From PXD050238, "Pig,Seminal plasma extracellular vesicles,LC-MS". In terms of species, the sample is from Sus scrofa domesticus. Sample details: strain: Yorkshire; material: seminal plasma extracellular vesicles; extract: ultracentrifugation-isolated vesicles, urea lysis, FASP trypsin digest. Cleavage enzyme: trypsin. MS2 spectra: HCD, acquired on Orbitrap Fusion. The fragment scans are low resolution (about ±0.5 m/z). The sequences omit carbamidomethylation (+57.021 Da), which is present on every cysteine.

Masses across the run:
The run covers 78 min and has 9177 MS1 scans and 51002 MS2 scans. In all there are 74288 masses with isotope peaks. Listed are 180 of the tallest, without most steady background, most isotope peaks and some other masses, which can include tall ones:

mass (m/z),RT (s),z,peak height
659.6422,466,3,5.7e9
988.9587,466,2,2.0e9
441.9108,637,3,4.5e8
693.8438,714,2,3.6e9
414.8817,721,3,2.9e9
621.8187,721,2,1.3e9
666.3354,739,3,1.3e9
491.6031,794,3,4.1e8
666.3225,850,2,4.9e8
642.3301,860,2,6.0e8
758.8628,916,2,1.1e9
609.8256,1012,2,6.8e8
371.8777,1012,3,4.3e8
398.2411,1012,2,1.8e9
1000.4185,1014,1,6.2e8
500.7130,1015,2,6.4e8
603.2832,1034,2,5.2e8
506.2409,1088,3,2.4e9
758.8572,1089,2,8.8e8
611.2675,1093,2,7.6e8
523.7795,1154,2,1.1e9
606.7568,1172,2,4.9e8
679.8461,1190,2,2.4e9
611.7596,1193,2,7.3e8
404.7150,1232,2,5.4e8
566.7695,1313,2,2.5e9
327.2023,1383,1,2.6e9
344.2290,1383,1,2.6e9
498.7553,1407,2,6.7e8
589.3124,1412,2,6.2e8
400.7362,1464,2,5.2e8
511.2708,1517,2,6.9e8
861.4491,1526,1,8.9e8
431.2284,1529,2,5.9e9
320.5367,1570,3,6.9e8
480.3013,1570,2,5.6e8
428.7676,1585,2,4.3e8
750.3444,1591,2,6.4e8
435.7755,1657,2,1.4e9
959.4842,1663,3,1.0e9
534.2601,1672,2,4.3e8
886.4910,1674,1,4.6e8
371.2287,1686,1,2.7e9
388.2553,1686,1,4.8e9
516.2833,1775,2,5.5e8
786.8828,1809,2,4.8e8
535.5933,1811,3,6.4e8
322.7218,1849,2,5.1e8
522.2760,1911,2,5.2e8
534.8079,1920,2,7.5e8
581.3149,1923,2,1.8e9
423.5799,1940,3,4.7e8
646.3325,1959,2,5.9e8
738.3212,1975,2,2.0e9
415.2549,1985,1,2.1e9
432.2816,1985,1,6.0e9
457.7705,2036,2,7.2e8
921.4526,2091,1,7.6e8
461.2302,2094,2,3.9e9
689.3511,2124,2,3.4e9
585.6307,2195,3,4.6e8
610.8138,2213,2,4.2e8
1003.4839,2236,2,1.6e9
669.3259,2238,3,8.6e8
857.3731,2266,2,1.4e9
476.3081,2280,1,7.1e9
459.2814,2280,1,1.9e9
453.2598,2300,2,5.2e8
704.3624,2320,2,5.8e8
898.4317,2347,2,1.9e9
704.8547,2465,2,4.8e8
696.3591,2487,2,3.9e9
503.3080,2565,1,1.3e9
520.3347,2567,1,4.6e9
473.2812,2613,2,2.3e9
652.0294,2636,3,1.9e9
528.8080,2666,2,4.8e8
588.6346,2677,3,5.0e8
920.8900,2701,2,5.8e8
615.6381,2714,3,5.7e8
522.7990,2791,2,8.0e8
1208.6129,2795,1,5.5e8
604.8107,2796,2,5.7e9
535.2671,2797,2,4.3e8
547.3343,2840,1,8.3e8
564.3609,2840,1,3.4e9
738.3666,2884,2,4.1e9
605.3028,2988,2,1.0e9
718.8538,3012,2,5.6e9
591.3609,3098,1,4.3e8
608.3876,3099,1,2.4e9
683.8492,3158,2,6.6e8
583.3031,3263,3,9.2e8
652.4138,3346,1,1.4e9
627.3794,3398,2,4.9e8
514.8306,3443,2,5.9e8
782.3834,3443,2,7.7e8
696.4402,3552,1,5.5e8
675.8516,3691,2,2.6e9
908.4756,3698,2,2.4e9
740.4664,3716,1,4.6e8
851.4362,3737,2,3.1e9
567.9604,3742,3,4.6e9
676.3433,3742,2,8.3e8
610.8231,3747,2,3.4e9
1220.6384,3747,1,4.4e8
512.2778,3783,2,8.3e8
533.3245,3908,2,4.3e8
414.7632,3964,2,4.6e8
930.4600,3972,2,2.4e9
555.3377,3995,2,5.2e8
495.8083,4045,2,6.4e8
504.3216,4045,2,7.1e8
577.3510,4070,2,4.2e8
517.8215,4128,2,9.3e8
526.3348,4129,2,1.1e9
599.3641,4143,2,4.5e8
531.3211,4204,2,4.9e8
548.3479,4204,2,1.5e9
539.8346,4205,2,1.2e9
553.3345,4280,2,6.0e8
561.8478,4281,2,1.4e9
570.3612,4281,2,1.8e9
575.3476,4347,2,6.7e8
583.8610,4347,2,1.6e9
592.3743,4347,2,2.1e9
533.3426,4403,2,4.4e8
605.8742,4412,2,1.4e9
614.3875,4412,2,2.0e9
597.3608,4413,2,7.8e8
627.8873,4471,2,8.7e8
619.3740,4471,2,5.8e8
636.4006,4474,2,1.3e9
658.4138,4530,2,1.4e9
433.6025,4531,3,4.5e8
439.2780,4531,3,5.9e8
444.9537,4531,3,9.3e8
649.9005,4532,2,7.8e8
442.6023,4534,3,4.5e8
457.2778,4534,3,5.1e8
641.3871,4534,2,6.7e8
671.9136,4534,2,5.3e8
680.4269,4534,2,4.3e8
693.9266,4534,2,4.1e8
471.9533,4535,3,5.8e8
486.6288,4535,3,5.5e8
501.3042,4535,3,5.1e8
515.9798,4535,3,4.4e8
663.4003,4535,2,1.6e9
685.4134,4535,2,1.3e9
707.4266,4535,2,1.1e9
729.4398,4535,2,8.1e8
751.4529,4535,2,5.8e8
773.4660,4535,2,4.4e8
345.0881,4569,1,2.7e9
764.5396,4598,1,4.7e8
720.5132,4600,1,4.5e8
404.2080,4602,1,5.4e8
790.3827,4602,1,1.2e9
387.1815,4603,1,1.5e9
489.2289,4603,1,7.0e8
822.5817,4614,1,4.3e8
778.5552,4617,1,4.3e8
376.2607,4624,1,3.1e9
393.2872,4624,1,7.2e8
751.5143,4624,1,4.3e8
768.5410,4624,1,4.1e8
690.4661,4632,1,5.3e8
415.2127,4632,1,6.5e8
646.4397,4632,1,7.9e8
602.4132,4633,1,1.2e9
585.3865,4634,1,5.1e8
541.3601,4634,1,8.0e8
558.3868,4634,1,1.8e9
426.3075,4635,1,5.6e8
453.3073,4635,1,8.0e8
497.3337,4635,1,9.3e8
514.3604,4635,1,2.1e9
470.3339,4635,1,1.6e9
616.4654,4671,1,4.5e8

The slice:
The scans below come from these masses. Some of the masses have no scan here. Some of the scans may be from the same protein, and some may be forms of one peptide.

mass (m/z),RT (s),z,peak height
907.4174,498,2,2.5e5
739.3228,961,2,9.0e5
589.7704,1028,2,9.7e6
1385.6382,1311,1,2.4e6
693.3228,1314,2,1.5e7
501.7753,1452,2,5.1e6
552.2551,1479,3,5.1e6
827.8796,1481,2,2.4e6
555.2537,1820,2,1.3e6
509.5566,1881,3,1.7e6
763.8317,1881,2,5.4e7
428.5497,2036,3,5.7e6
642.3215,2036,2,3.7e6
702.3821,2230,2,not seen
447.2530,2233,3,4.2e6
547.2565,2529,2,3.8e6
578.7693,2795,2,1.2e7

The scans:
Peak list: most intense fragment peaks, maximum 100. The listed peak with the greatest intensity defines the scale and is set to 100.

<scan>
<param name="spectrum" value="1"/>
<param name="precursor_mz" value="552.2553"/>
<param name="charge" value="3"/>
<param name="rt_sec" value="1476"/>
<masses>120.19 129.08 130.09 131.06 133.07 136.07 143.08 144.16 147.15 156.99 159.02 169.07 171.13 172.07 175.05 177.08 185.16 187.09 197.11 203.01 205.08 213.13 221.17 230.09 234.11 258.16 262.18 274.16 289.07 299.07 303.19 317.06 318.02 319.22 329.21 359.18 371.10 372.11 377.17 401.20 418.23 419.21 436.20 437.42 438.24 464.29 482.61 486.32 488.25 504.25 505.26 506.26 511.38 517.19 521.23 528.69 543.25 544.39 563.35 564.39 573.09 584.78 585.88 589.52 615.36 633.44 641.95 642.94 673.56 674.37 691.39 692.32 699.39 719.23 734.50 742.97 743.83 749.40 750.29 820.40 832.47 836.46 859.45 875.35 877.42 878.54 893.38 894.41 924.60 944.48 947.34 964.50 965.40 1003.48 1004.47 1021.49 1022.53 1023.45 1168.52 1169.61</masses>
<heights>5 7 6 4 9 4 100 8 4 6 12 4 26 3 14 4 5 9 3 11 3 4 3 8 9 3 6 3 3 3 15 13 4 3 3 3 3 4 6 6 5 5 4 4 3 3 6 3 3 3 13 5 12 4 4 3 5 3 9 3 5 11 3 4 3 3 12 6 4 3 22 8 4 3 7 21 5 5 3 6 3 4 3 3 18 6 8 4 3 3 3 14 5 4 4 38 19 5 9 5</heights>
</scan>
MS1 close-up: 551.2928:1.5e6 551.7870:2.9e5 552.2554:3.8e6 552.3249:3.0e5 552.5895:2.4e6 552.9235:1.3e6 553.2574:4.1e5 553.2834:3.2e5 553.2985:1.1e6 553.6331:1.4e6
Fragment assignments:
mz,ion
147.15,y1 +K
303.19,y2 +R
505.26,y4 +SD
691.39,y5 +W
820.40,y6 +E
877.42,y7 +G
1021.49,y9 +GS
511.38,y9++
1168.52,y10 +F
584.78,y10++
641.95,y11++ +N
699.39,y12++ +D
742.97,y13++ +S
171.13,b2 +AV
258.16,b3 +S
187.09,b4++ +D
129.08,y1-H2O
401.20,y3-NH3
488.25,y4-NH3
143.08,a2
964.50,y8 or b10
120.19,immonium F
159.02,immonium W
506.26,y4 isotope
692.32,y5 isotope
878.54,y7 isotope
1022.53,y9 isotope
1169.61,y10 isotope
Shortlist: {"AVSDNFGSGEWSDRK": "99%"}

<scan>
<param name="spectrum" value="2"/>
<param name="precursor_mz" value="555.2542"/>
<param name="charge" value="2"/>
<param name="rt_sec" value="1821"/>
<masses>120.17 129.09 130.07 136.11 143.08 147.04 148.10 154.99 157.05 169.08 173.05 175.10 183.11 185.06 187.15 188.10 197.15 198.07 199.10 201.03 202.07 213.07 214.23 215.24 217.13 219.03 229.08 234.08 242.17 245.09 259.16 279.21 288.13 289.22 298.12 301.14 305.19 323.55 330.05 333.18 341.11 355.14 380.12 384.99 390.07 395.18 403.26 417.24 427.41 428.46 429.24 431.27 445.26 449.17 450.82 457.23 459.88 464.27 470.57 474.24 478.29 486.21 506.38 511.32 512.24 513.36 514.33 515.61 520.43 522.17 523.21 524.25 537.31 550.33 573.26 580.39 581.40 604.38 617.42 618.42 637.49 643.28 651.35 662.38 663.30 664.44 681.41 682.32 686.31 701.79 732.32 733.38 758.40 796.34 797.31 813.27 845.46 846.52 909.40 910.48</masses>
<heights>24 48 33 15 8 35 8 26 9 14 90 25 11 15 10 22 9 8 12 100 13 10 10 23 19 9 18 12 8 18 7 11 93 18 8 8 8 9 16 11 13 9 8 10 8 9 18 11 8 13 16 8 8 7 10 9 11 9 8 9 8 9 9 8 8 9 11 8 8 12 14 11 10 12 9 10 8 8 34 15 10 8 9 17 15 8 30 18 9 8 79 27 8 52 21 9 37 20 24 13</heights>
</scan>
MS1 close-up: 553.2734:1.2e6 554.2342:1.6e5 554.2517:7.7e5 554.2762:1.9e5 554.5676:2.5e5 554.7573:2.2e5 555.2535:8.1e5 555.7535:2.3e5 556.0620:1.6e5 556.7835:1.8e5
Fragment assignments:
mz,ion
175.10,y1 +R
288.13,y2 +I
403.26,y3 +D
550.33,y4 +M(ox)
681.41,y5 +M
796.34,y6 +D
909.40,y7 +I
201.03,b2 +AE
429.24,b4 +ID
157.05,y1-H2O
183.11,b2-H2O
173.05,a2
797.31,y6 isotope
910.48,y7 isotope
Shortlist: {"AEIDMM(ox)DIR": "95%"}

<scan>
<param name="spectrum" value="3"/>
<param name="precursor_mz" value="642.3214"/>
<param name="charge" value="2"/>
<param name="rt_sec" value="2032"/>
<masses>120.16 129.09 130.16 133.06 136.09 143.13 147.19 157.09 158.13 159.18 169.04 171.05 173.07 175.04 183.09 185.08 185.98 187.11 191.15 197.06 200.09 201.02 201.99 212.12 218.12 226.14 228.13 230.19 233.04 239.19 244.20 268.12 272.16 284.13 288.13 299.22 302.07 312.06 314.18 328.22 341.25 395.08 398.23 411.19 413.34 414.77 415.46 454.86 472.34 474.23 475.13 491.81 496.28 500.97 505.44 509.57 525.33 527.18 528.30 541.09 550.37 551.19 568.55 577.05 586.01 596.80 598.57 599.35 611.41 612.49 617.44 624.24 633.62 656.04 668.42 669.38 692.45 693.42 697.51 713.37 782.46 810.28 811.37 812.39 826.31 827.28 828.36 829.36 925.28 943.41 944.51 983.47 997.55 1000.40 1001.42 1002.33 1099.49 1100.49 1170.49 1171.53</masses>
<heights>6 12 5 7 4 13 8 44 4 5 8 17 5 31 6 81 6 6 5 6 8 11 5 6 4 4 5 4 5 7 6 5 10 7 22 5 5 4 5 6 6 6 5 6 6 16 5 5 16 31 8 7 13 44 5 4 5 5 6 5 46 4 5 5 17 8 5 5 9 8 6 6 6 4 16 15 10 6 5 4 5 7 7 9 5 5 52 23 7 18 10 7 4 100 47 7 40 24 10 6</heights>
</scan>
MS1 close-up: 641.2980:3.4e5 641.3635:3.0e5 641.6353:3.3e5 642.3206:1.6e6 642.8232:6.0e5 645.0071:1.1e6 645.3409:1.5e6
Fragment assignments:
mz,ion
175.04,y1 +R
288.13,y2 +L
474.23,y3 +W
611.41,y4 +H
668.42,y5 +G
828.36,y6 +C
414.77,y6++
943.41,y7 +D
472.34,y7++
1000.40,y8 +G
500.97,y8++
1099.49,y9 +V
550.37,y9++
1170.49,y10 +A
586.01,y10++
185.08,b2 +LA
284.13,b3 +V
341.25,b4 +G
810.28,b8
925.28,y7-H2O
983.47,y8-NH3
157.09,a2 or y1-H2O
159.18,immonium W
475.13,y3 isotope
829.36,y6 isotope
944.51,y7 isotope
1001.42,y8 isotope
1100.49,y9 isotope
1171.53,y10 isotope
Shortlist: {"LAVGDCGHWLR": "99%"}

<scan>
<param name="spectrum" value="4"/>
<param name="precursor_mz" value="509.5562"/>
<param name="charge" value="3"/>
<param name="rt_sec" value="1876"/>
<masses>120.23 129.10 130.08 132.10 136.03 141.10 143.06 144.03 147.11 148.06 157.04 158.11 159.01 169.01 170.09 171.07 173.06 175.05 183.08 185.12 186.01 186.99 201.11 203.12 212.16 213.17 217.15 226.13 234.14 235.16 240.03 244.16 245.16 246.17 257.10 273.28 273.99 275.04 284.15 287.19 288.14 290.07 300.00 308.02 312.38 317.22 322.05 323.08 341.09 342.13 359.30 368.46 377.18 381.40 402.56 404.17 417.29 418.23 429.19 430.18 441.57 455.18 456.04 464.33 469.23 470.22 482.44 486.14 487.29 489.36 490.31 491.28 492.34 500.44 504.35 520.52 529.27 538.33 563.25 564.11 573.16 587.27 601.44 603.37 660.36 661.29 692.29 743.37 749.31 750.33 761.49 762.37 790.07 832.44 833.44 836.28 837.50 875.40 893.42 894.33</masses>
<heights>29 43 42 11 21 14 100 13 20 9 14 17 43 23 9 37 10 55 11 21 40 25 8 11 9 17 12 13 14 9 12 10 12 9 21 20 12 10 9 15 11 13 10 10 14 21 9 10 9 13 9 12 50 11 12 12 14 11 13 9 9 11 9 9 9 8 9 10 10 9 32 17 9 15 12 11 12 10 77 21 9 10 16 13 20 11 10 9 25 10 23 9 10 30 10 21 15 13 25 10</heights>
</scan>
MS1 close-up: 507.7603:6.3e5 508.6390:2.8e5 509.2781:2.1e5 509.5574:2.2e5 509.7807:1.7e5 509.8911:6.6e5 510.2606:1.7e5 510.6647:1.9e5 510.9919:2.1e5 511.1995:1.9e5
Against scan 1, the neutral mass is about 128.10 Da lighter. Shared peaks include scan 1's b2. Shifted by that mass: that scan's y2 to 175.05 (y1 here), y4 to 377.18 (y3 here), y5 to 563.25 (y4 here), y6 to 692.29 (y5 here), y7 to 749.31 (y6 here).
Fragment assignments:
mz,ion
175.05,y1 +R
290.07,y2 +D
377.18,y3 +S
563.25,y4 +W
692.29,y5 +E
749.31,y6 +G
836.28,y7 +S
893.42,y8 +G
171.07,b2 +AV
487.29,b5 +SDN
158.11,y1-NH3
469.23,b5-H2O
143.06,a2
159.01,immonium W
564.11,y4 isotope
750.33,y6 isotope
894.33,y8 isotope
Shortlist: {"AVSDNFGSGEWSDR": "99%"}

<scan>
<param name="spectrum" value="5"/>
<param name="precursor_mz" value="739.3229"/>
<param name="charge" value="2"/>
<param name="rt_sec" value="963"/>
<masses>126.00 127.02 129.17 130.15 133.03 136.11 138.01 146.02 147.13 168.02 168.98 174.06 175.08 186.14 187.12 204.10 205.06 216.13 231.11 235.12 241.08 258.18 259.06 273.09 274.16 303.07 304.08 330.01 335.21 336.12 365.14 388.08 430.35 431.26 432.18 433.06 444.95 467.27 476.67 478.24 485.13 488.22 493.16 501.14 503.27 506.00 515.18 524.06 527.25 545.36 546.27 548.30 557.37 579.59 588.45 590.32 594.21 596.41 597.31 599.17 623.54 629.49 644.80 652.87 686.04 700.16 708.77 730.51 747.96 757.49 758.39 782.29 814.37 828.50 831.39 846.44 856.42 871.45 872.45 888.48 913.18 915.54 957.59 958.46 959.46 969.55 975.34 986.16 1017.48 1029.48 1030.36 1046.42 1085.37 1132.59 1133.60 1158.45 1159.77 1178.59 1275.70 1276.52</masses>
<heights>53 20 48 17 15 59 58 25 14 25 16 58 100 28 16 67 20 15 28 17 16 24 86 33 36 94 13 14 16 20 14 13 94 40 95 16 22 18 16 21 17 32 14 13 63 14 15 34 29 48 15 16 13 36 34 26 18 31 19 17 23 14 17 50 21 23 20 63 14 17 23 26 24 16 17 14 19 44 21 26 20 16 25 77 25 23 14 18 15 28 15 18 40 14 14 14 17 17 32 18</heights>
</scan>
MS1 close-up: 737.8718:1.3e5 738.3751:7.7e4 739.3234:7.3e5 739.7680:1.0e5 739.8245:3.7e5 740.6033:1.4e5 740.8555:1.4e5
Fragment assignments:
mz,ion
175.08,y1 +R
274.16,y2 +V
430.35,y3 +R
545.36,y4 +D
831.39,y8
888.48,y9 +G
444.95,y9++
975.34,y10 +S
488.22,y10++
1046.42,y11 +A
524.06,y11++
588.45,y12++ +E
652.87,y13++ +E
174.06,b1 +(ac)-M
303.07,b2 +E
432.18,b3 +E
503.27,b4 +A
590.32,b5 +S
814.37,y8-NH3
1029.48,y11-NH3
485.13,b4-H2O
146.02,a1
730.51,p-H2O++
433.06,b3 isotope
546.27,y4 isotope
Shortlist: {"(ac)-MEEASGGGGDDRVR": "99%"}

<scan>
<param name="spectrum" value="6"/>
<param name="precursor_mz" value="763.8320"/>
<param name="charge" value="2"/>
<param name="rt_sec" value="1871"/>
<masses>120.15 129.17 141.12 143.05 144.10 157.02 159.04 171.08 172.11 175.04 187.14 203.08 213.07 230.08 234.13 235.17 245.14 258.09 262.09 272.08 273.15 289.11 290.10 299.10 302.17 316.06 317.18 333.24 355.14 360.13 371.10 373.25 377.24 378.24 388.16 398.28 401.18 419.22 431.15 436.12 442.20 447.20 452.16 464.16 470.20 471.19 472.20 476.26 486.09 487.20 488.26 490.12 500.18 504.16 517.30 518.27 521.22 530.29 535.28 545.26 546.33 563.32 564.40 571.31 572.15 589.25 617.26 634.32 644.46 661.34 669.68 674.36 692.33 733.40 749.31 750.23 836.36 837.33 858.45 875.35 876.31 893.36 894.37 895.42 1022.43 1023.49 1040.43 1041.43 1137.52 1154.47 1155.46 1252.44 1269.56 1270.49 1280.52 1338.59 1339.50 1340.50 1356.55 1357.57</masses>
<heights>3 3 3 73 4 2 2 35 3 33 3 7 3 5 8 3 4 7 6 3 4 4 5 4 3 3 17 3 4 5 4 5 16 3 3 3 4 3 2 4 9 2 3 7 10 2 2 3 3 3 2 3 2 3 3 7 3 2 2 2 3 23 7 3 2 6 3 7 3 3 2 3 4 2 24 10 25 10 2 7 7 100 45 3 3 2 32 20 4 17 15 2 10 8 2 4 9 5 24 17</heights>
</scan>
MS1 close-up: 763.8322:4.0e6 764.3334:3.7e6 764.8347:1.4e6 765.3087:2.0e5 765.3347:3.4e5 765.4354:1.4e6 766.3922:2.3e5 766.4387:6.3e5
The same neutral mass as scan 4, at another charge and at about the same time. Recurring here: scan 4's y1, y2, y3, y4, y5, y6, y7 and y8.
Fragment assignments:
mz,ion
175.04,y1 +R
290.10,y2 +D
377.24,y3 +S
563.32,y4 +W
692.33,y5 +E
749.31,y6 +G
836.36,y7 +S
893.36,y8 +G
447.20,y8++
1040.43,y9 +F
1154.47,y10 +N
1269.56,y11 +D
1356.55,y12 +S
171.08,b2 +AV
258.09,b3 +S
373.25,b4 +D
487.20,b5 +N
634.32,b6 +F
272.08,y2-H2O
273.15,y2-NH3
360.13,y3-NH3
545.26,y4-H2O
875.35,y8-H2O
876.31,y8-NH3
1022.43,y9-H2O
1137.52,y10-NH3
1252.44,y11-NH3
1338.59,y12-H2O
1339.50,y12-NH3
355.14,b4-H2O
470.20,b5-NH3
617.26,b6-NH3
143.05,a2
230.08,a3
120.15,immonium F
159.04,immonium W
378.24,y3 isotope
471.19,b5-NH3 isotope
564.40,y4 isotope
750.23,y6 isotope
837.33,y7 isotope
894.37,y8 isotope
1041.43,y9 isotope
1155.46,y10 isotope
1270.49,y11 isotope
1340.50,y12-NH3 isotope
1357.57,y12 isotope
Shortlist: {"AVSDNFGSGEWSDR": "99%"}

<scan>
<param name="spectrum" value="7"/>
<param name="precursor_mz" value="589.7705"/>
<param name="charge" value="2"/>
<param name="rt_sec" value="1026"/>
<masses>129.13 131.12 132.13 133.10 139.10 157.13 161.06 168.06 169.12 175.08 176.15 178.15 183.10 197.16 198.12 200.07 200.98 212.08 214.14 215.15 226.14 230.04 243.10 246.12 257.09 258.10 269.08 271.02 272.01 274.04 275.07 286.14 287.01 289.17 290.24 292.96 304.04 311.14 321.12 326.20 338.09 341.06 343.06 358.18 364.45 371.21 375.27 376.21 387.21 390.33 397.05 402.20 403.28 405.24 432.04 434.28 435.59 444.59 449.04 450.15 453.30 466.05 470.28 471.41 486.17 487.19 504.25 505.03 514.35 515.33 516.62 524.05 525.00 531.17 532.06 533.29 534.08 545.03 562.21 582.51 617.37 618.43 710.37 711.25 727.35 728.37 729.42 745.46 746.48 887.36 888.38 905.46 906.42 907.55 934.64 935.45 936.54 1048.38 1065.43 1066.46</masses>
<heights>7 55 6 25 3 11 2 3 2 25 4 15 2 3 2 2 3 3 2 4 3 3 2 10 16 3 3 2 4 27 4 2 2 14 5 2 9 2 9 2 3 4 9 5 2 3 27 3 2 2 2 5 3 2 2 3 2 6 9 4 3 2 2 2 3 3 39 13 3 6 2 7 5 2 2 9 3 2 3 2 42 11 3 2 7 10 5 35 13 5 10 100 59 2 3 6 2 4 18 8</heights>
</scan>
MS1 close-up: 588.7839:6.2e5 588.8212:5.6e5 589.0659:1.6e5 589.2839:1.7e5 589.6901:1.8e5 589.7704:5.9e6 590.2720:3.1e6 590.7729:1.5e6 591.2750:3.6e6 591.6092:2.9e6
Fragment assignments:
mz,ion
175.08,y1 +R
304.04,y2 +E
375.27,y3 +A
504.25,y4 +E
617.37,y5 +L
745.46,y6 +Q
905.46,y7 +C
1065.43,y8 +C
533.29,y8++
274.04,b2 +LC
434.28,b3 +C
562.21,b4 +Q
157.13,y1-H2O
286.14,y2-H2O
358.18,y3-NH3
486.17,y4-H2O
727.35,y6-H2O
728.37,y6-NH3
887.36,y7-H2O
888.38,y7-NH3
257.09,b2-NH3
246.12,a2
376.21,y3 isotope
618.43,y5 isotope
729.42,y6-NH3 isotope
746.48,y6 isotope
906.42,y7 isotope
1066.46,y8 isotope
Shortlist: {"LCCQLEAER": "99%"}

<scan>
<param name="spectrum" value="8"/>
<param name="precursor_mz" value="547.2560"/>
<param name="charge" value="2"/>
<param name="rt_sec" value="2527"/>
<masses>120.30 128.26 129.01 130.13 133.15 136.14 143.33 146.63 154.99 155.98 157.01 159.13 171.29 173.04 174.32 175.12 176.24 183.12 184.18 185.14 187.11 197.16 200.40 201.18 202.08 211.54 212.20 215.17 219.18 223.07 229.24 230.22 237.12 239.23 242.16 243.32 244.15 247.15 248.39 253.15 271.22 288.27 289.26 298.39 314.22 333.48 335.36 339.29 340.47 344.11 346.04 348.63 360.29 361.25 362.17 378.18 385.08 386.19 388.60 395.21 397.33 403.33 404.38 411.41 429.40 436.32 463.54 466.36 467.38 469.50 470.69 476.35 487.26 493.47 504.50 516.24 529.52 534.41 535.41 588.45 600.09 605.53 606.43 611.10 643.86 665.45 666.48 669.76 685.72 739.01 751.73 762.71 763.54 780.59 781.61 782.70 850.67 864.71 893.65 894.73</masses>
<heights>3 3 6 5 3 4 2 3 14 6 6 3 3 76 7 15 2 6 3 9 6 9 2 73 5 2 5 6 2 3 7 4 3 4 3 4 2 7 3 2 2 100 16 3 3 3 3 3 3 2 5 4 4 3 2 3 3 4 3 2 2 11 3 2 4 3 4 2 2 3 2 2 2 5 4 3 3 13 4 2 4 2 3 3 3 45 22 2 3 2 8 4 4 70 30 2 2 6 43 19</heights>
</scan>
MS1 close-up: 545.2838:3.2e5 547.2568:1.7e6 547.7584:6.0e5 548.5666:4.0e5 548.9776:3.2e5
Against scan 2, this peptide measures about 16.00 Da lighter. Shared peaks include that scan's b2, b4, y1, y2 and y3. Moved by the same mass: scan 2's y4 to 534.41, y5 to 665.45, y6 to 780.59, y7 to 893.65.
Fragment assignments:
mz,ion
175.12,y1 +R
288.27,y2 +I
403.33,y3 +D
534.41,y4 +M
665.45,y5 +M
780.59,y6 +D
893.65,y7 +I
201.18,b2 +AE
314.22,b3 +I
429.40,b4 +D
173.04,a2
404.38,y3 isotope
535.41,y4 isotope
666.48,y5 isotope
781.61,y6 isotope
894.73,y7 isotope
Shortlist: {"AEIDMMDIR": "99%"}

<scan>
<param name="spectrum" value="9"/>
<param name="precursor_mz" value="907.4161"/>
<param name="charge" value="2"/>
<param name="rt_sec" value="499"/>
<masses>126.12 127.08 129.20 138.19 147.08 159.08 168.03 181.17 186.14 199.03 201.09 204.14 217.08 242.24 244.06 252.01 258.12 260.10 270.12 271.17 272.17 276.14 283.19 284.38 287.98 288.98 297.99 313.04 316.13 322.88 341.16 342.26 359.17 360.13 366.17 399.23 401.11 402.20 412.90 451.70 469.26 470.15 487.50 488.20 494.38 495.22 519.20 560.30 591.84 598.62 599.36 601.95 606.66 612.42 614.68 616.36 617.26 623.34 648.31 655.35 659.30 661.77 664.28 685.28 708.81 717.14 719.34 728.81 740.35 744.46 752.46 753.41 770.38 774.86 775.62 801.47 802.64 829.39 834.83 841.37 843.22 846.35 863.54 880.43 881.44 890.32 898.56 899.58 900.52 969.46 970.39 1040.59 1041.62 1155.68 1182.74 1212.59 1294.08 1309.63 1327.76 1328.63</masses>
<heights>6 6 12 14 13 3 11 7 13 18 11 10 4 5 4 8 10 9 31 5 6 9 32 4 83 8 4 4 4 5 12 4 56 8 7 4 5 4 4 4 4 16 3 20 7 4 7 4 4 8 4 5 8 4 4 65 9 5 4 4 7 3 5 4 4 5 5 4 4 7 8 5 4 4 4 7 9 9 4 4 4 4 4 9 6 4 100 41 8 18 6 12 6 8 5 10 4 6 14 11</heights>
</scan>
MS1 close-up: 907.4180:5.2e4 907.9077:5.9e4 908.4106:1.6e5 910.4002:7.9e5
Fragment assignments:
mz,ion
147.08,y1 +K
276.14,y2 +E
519.20,y4 +NE
616.36,y5 +P
744.46,y6 +K
801.47,y7 +G
969.46,y9 +AP
1040.59,y10 +A
1155.68,y11 +D
1212.59,y12 +G
606.66,y12++
217.08,b2 +(ac)-SS
287.98,b3 +A
359.17,b4 +A
488.20,b5 +E
659.30,b7 +NG
129.20,y1-H2O
258.12,y2-H2O
599.36,y5-NH3
880.43,y8-H2O
1309.63,y13-NH3
199.03,b2-H2O
270.12,b3-H2O
341.16,b4-H2O
470.15,b5-H2O
260.10,a3
360.13,b4 isotope
617.26,y5 isotope
970.39,y9 isotope
1041.62,y10 isotope
Shortlist: {"(ac)-SSAAENGDAAPGKPNEEK": "99%"}

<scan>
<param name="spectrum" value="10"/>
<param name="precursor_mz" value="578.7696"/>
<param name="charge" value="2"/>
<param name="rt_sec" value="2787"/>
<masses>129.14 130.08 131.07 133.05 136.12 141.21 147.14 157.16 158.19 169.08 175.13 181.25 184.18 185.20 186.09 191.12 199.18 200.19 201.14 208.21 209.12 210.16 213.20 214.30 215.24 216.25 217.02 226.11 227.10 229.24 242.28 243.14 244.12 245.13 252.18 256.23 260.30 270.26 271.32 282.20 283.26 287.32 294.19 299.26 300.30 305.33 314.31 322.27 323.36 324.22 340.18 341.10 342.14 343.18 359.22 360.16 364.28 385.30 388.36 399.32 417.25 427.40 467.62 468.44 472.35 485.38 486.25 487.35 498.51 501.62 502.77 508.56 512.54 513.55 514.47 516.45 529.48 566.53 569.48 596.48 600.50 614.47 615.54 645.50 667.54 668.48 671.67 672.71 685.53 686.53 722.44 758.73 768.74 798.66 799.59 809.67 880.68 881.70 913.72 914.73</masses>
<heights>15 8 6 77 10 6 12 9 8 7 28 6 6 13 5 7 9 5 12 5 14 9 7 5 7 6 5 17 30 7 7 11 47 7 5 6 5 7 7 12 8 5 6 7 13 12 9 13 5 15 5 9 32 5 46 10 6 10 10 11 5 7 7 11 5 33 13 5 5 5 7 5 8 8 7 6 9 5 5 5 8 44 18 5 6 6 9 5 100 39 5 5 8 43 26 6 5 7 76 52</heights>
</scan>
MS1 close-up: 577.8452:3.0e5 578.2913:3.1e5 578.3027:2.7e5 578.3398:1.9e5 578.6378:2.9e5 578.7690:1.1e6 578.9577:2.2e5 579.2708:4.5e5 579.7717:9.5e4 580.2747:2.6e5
Fragment assignments:
mz,ion
175.13,y1 +R
322.27,y2 +F
485.38,y3 +Y
614.47,y4 +E
685.53,y5 +A
798.66,y6 +L
913.72,y7 +D
244.12,b2 +DQ
359.22,b3 +D
472.35,b4 +L
157.16,y1-H2O
305.33,y2-NH3
468.44,y3-NH3
596.48,y4-H2O
667.54,y5-H2O
226.11,b2-H2O
227.10,b2-NH3
341.10,b3-H2O
342.14,b3-NH3
136.12,immonium Y
360.16,b3 isotope
486.25,y3 isotope
615.54,y4 isotope
686.53,y5 isotope
799.59,y6 isotope
914.73,y7 isotope
Shortlist: {"DQDLAEYFR": "99%"}

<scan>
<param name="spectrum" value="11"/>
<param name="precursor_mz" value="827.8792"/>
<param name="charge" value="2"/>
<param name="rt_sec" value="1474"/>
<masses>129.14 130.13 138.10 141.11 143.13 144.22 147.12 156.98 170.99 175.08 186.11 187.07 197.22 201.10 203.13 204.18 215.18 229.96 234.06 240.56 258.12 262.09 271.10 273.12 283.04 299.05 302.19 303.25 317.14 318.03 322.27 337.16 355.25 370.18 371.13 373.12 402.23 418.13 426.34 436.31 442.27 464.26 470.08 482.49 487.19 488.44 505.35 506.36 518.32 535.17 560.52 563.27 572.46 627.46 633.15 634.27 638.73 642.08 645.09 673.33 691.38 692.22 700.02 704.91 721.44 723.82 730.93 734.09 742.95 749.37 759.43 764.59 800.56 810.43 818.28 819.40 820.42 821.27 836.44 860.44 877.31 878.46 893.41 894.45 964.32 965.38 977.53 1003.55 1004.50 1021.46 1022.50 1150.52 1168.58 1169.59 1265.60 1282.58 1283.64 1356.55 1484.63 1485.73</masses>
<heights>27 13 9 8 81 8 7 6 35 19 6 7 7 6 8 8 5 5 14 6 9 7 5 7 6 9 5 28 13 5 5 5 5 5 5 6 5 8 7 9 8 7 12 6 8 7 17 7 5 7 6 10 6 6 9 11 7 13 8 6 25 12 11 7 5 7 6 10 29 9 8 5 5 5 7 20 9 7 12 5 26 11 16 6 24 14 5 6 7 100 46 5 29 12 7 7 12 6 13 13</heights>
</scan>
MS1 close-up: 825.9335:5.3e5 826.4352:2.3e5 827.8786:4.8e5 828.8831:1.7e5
The same neutral mass as scan 1, in a different charge state and at about the same time. Recurring here: scan 1's y1, y2, y4, y7, y9, y10, y11++ and y13++.
Fragment assignments:
mz,ion
147.12,y1 +K
303.25,y2 +R
418.13,y3 +D
505.35,y4 +S
877.31,y7 +GEW
1021.46,y9 +GS
1168.58,y10 +F
1282.58,y11 +N
642.08,y11++
1484.63,y13 +SD
742.95,y13++
170.99,b2 +AV
258.12,b3 +S
373.12,b4 +D
634.27,b6 +NF
129.14,y1-H2O
860.44,y7-NH3
1003.55,y9-H2O
1004.50,y9-NH3
1265.60,y11-NH3
355.25,b4-H2O
470.08,b5-NH3
818.28,b9-NH3
143.13,a2
691.38,y5 or b7
964.32,b10 or y8
506.36,y4 isotope
878.46,y7 isotope
1022.50,y9 isotope
1169.59,y10 isotope
1485.73,y13 isotope
Shortlist: {"AVSDNFGSGEWSDRK": "99%"}

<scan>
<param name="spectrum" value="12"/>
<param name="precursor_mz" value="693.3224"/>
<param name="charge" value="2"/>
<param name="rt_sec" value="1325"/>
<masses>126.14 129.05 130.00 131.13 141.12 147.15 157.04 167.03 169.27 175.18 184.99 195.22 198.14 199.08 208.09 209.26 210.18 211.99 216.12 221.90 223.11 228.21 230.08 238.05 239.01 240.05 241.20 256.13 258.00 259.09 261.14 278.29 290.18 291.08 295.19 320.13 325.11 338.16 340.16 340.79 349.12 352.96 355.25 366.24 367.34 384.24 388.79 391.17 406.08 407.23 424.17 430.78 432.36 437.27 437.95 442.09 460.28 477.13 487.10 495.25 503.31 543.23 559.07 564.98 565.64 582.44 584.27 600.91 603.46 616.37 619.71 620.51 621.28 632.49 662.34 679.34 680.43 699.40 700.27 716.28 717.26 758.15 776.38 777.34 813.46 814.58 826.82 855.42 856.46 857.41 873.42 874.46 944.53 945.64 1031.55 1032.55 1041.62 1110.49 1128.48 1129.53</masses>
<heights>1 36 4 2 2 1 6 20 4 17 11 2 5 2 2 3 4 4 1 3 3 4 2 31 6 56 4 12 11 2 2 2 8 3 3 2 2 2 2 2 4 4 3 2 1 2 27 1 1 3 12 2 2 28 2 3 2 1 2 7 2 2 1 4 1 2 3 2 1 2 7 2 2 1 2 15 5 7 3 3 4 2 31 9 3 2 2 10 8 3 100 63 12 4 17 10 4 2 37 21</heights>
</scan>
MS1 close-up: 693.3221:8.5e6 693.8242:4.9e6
Fragment assignments:
mz,ion
175.18,y1 +R
290.18,y2 +D
679.34,y5 +PYE
776.38,y6 +P
388.79,y6++
873.42,y7 +P
437.27,y7++
944.53,y8 +A
1031.55,y9 +S
1128.48,y10 +P
258.00,b2 +(ac)-SQ
355.25,b3 +P
442.09,b4 +S
662.34,y5-NH3
855.42,y7-H2O
1110.49,y10-H2O
240.05,b2-H2O
424.17,b4-H2O
495.25,b5-H2O
680.43,y5 isotope
777.34,y6 isotope
874.46,y7 isotope
945.64,y8 isotope
1032.55,y9 isotope
1129.53,y10 isotope
Shortlist: {"(ac)-SQPSAPPPYEDR": "99%"}

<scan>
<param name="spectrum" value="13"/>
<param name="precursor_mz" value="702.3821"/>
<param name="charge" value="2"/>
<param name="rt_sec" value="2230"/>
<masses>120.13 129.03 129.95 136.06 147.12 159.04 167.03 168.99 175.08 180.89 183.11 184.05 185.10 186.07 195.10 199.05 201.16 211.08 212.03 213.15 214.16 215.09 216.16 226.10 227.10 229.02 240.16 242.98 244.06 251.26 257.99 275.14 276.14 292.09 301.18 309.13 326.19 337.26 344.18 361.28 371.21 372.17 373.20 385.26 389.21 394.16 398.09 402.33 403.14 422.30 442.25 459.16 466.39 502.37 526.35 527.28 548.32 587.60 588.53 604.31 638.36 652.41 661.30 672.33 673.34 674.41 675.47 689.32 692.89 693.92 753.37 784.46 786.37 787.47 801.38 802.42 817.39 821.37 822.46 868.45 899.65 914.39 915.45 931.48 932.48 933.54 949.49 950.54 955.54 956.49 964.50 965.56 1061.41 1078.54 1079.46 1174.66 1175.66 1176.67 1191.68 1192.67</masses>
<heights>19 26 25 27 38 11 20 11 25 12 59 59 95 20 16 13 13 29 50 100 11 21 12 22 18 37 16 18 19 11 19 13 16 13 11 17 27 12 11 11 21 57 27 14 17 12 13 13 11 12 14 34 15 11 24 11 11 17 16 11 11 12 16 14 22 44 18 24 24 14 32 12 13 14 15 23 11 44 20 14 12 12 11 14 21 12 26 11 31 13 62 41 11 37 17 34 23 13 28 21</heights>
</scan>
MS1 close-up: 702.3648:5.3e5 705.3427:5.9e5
Fragment assignments:
mz,ion
147.12,y1 +K
275.14,y2 +Q
372.17,y3 +P
459.16,y4 +S
674.41,y6 +SQ
821.37,y7 +F
949.49,y8 +Q
1078.54,y9 +E
1191.68,y10 +L
213.15,b2 +LV
326.19,b3 +L
817.39,b7
442.25,y4-NH3
931.48,y8-H2O
932.48,y8-NH3
195.10,b2-H2O
185.10,a2
120.13,immonium F
675.47,y6 isotope
822.46,y7 isotope
933.54,y8-NH3 isotope
950.54,y8 isotope
1079.46,y9 isotope
1192.67,y10 isotope
Shortlist: {"LVLEQFSQSPQK": "99%"}

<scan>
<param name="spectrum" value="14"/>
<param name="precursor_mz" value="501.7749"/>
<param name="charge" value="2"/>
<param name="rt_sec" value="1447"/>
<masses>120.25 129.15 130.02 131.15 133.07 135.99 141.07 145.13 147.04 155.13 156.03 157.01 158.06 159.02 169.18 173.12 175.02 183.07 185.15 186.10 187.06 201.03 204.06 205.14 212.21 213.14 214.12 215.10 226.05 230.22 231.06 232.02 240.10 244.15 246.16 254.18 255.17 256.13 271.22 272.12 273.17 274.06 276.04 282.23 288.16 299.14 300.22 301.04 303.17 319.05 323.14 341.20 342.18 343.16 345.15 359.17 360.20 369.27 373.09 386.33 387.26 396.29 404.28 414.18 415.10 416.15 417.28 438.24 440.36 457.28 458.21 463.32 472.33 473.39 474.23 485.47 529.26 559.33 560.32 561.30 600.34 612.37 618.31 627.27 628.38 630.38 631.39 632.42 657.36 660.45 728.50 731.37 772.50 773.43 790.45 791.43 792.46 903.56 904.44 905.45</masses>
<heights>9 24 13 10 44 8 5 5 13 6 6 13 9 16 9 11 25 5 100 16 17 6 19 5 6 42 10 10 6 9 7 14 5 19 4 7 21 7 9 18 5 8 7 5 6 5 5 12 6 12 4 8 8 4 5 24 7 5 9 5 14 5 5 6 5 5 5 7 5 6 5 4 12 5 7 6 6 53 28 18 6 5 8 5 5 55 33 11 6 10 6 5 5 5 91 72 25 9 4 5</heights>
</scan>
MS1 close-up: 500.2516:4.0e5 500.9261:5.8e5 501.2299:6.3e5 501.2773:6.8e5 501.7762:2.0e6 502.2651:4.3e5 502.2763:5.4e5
Fragment assignments:
mz,ion
175.02,y1 +R
272.12,y2 +P
359.17,y3 +S
472.33,y4 +L
559.33,y5 +S
630.38,y6 +A
790.45,y7 +C
903.56,y8 +L
213.14,b2 +VL
373.09,b3 +C
731.37,b7
157.01,y1-H2O
254.18,y2-H2O
255.17,y2-NH3
341.20,y3-H2O
342.18,y3-NH3
612.37,y6-H2O
185.15,a2
345.15,a3
360.20,y3 isotope
473.39,y4 isotope
904.44,y8 isotope
Shortlist: {"VLCASLSPR": "99%"}

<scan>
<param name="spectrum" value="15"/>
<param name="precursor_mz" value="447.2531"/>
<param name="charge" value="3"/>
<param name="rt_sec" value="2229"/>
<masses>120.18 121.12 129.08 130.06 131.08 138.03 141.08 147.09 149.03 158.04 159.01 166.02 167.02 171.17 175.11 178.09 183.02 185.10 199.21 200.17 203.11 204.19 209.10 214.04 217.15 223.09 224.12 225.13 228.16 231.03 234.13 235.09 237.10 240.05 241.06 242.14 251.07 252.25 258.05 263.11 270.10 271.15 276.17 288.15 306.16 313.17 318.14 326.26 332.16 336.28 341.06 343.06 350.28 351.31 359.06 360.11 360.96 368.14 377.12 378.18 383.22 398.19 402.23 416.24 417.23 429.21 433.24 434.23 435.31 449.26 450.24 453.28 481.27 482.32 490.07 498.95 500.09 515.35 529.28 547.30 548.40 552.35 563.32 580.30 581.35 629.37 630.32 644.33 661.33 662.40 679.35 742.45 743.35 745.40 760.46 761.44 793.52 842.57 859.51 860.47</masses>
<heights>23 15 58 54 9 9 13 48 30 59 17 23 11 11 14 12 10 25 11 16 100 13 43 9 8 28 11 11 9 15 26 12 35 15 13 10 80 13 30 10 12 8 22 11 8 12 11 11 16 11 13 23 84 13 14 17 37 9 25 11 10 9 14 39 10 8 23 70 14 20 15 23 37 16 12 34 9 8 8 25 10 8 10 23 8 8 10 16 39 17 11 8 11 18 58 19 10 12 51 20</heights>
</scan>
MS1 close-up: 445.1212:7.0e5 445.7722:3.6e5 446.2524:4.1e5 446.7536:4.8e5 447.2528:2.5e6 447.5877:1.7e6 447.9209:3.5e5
Fragment assignments:
mz,ion
147.09,y1 +K
276.17,y2 +E
377.12,y3 +T
434.23,y4 +G
547.30,y5 +L
661.33,y6 +N
760.46,y7 +V
859.51,y8 +V
498.95,y9++ +H
231.03,b2 +MV
481.27,b4 +LH
580.30,b5 +V
679.35,b6 +V
793.52,b7 +N
129.08,y1-H2O
529.28,y5-H2O
203.11,a2
435.31,y4 isotope
548.40,y5 isotope
581.35,b5 isotope
662.40,y6 isotope
761.44,y7 isotope
860.47,y8 isotope
Shortlist: {"MVLHVVNLGTEK": "99%"}

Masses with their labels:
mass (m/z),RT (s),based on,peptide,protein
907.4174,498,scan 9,(ac)-SSAAENGDAAPGKPNEEK,PIP5K1B
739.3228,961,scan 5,(ac)-MEEASGGGGDDRVR,VAMP8
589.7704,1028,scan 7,LCCQLEAER,Retinoic acid early-inducible protein 1 domain-containing protein (A0A8D1RZR3)
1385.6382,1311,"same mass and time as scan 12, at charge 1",(ac)-SQPSAPPPYEDR,TMBIM1
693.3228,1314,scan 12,(ac)-SQPSAPPPYEDR,TMBIM1
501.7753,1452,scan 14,VLCASLSPR,XPNPEP1
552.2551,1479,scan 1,AVSDNFGSGEWSDRK,TMBIM1
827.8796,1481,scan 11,AVSDNFGSGEWSDRK,TMBIM1
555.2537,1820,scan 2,AEIDMM(ox)DIR,ANXA4
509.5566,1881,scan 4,AVSDNFGSGEWSDR,TMBIM1
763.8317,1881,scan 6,AVSDNFGSGEWSDR,TMBIM1
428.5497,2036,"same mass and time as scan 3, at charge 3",LAVGDCGHWLR,Retinoic acid early-inducible protein 1 domain-containing protein (A0A8D1RZR3)
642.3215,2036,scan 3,LAVGDCGHWLR,Retinoic acid early-inducible protein 1 domain-containing protein (A0A8D1RZR3)
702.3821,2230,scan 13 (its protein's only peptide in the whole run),LVLEQFSQSPQK,PGAP6 (rests on one peptide)
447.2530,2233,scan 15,MVLHVVNLGTEK,Retinoic acid early-inducible protein 1 domain-containing protein (A0A8D1RZR3)
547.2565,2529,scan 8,AEIDMMDIR,ANXA4
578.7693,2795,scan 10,DQDLAEYFR,Retinoic acid early-inducible protein 1 domain-containing protein (A0A8D1RZR3)

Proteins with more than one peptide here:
- Scans 1, 4, 6, 11 and 12: 3 peptides of Transmembrane BAX inhibitor motif containing 1 (TMBIM1, A0A8D1J0F0). These scans cover residues 2-13 and 75-89 of its 404 residues.
- Scans 3, 7, 10 and 15: 4 peptides of Retinoic acid early-inducible protein 1 domain-containing protein (A0A8D1RZR3). These scans cover residues 98-109, 120-128, 170-178 and 180-190 of its 351 residues.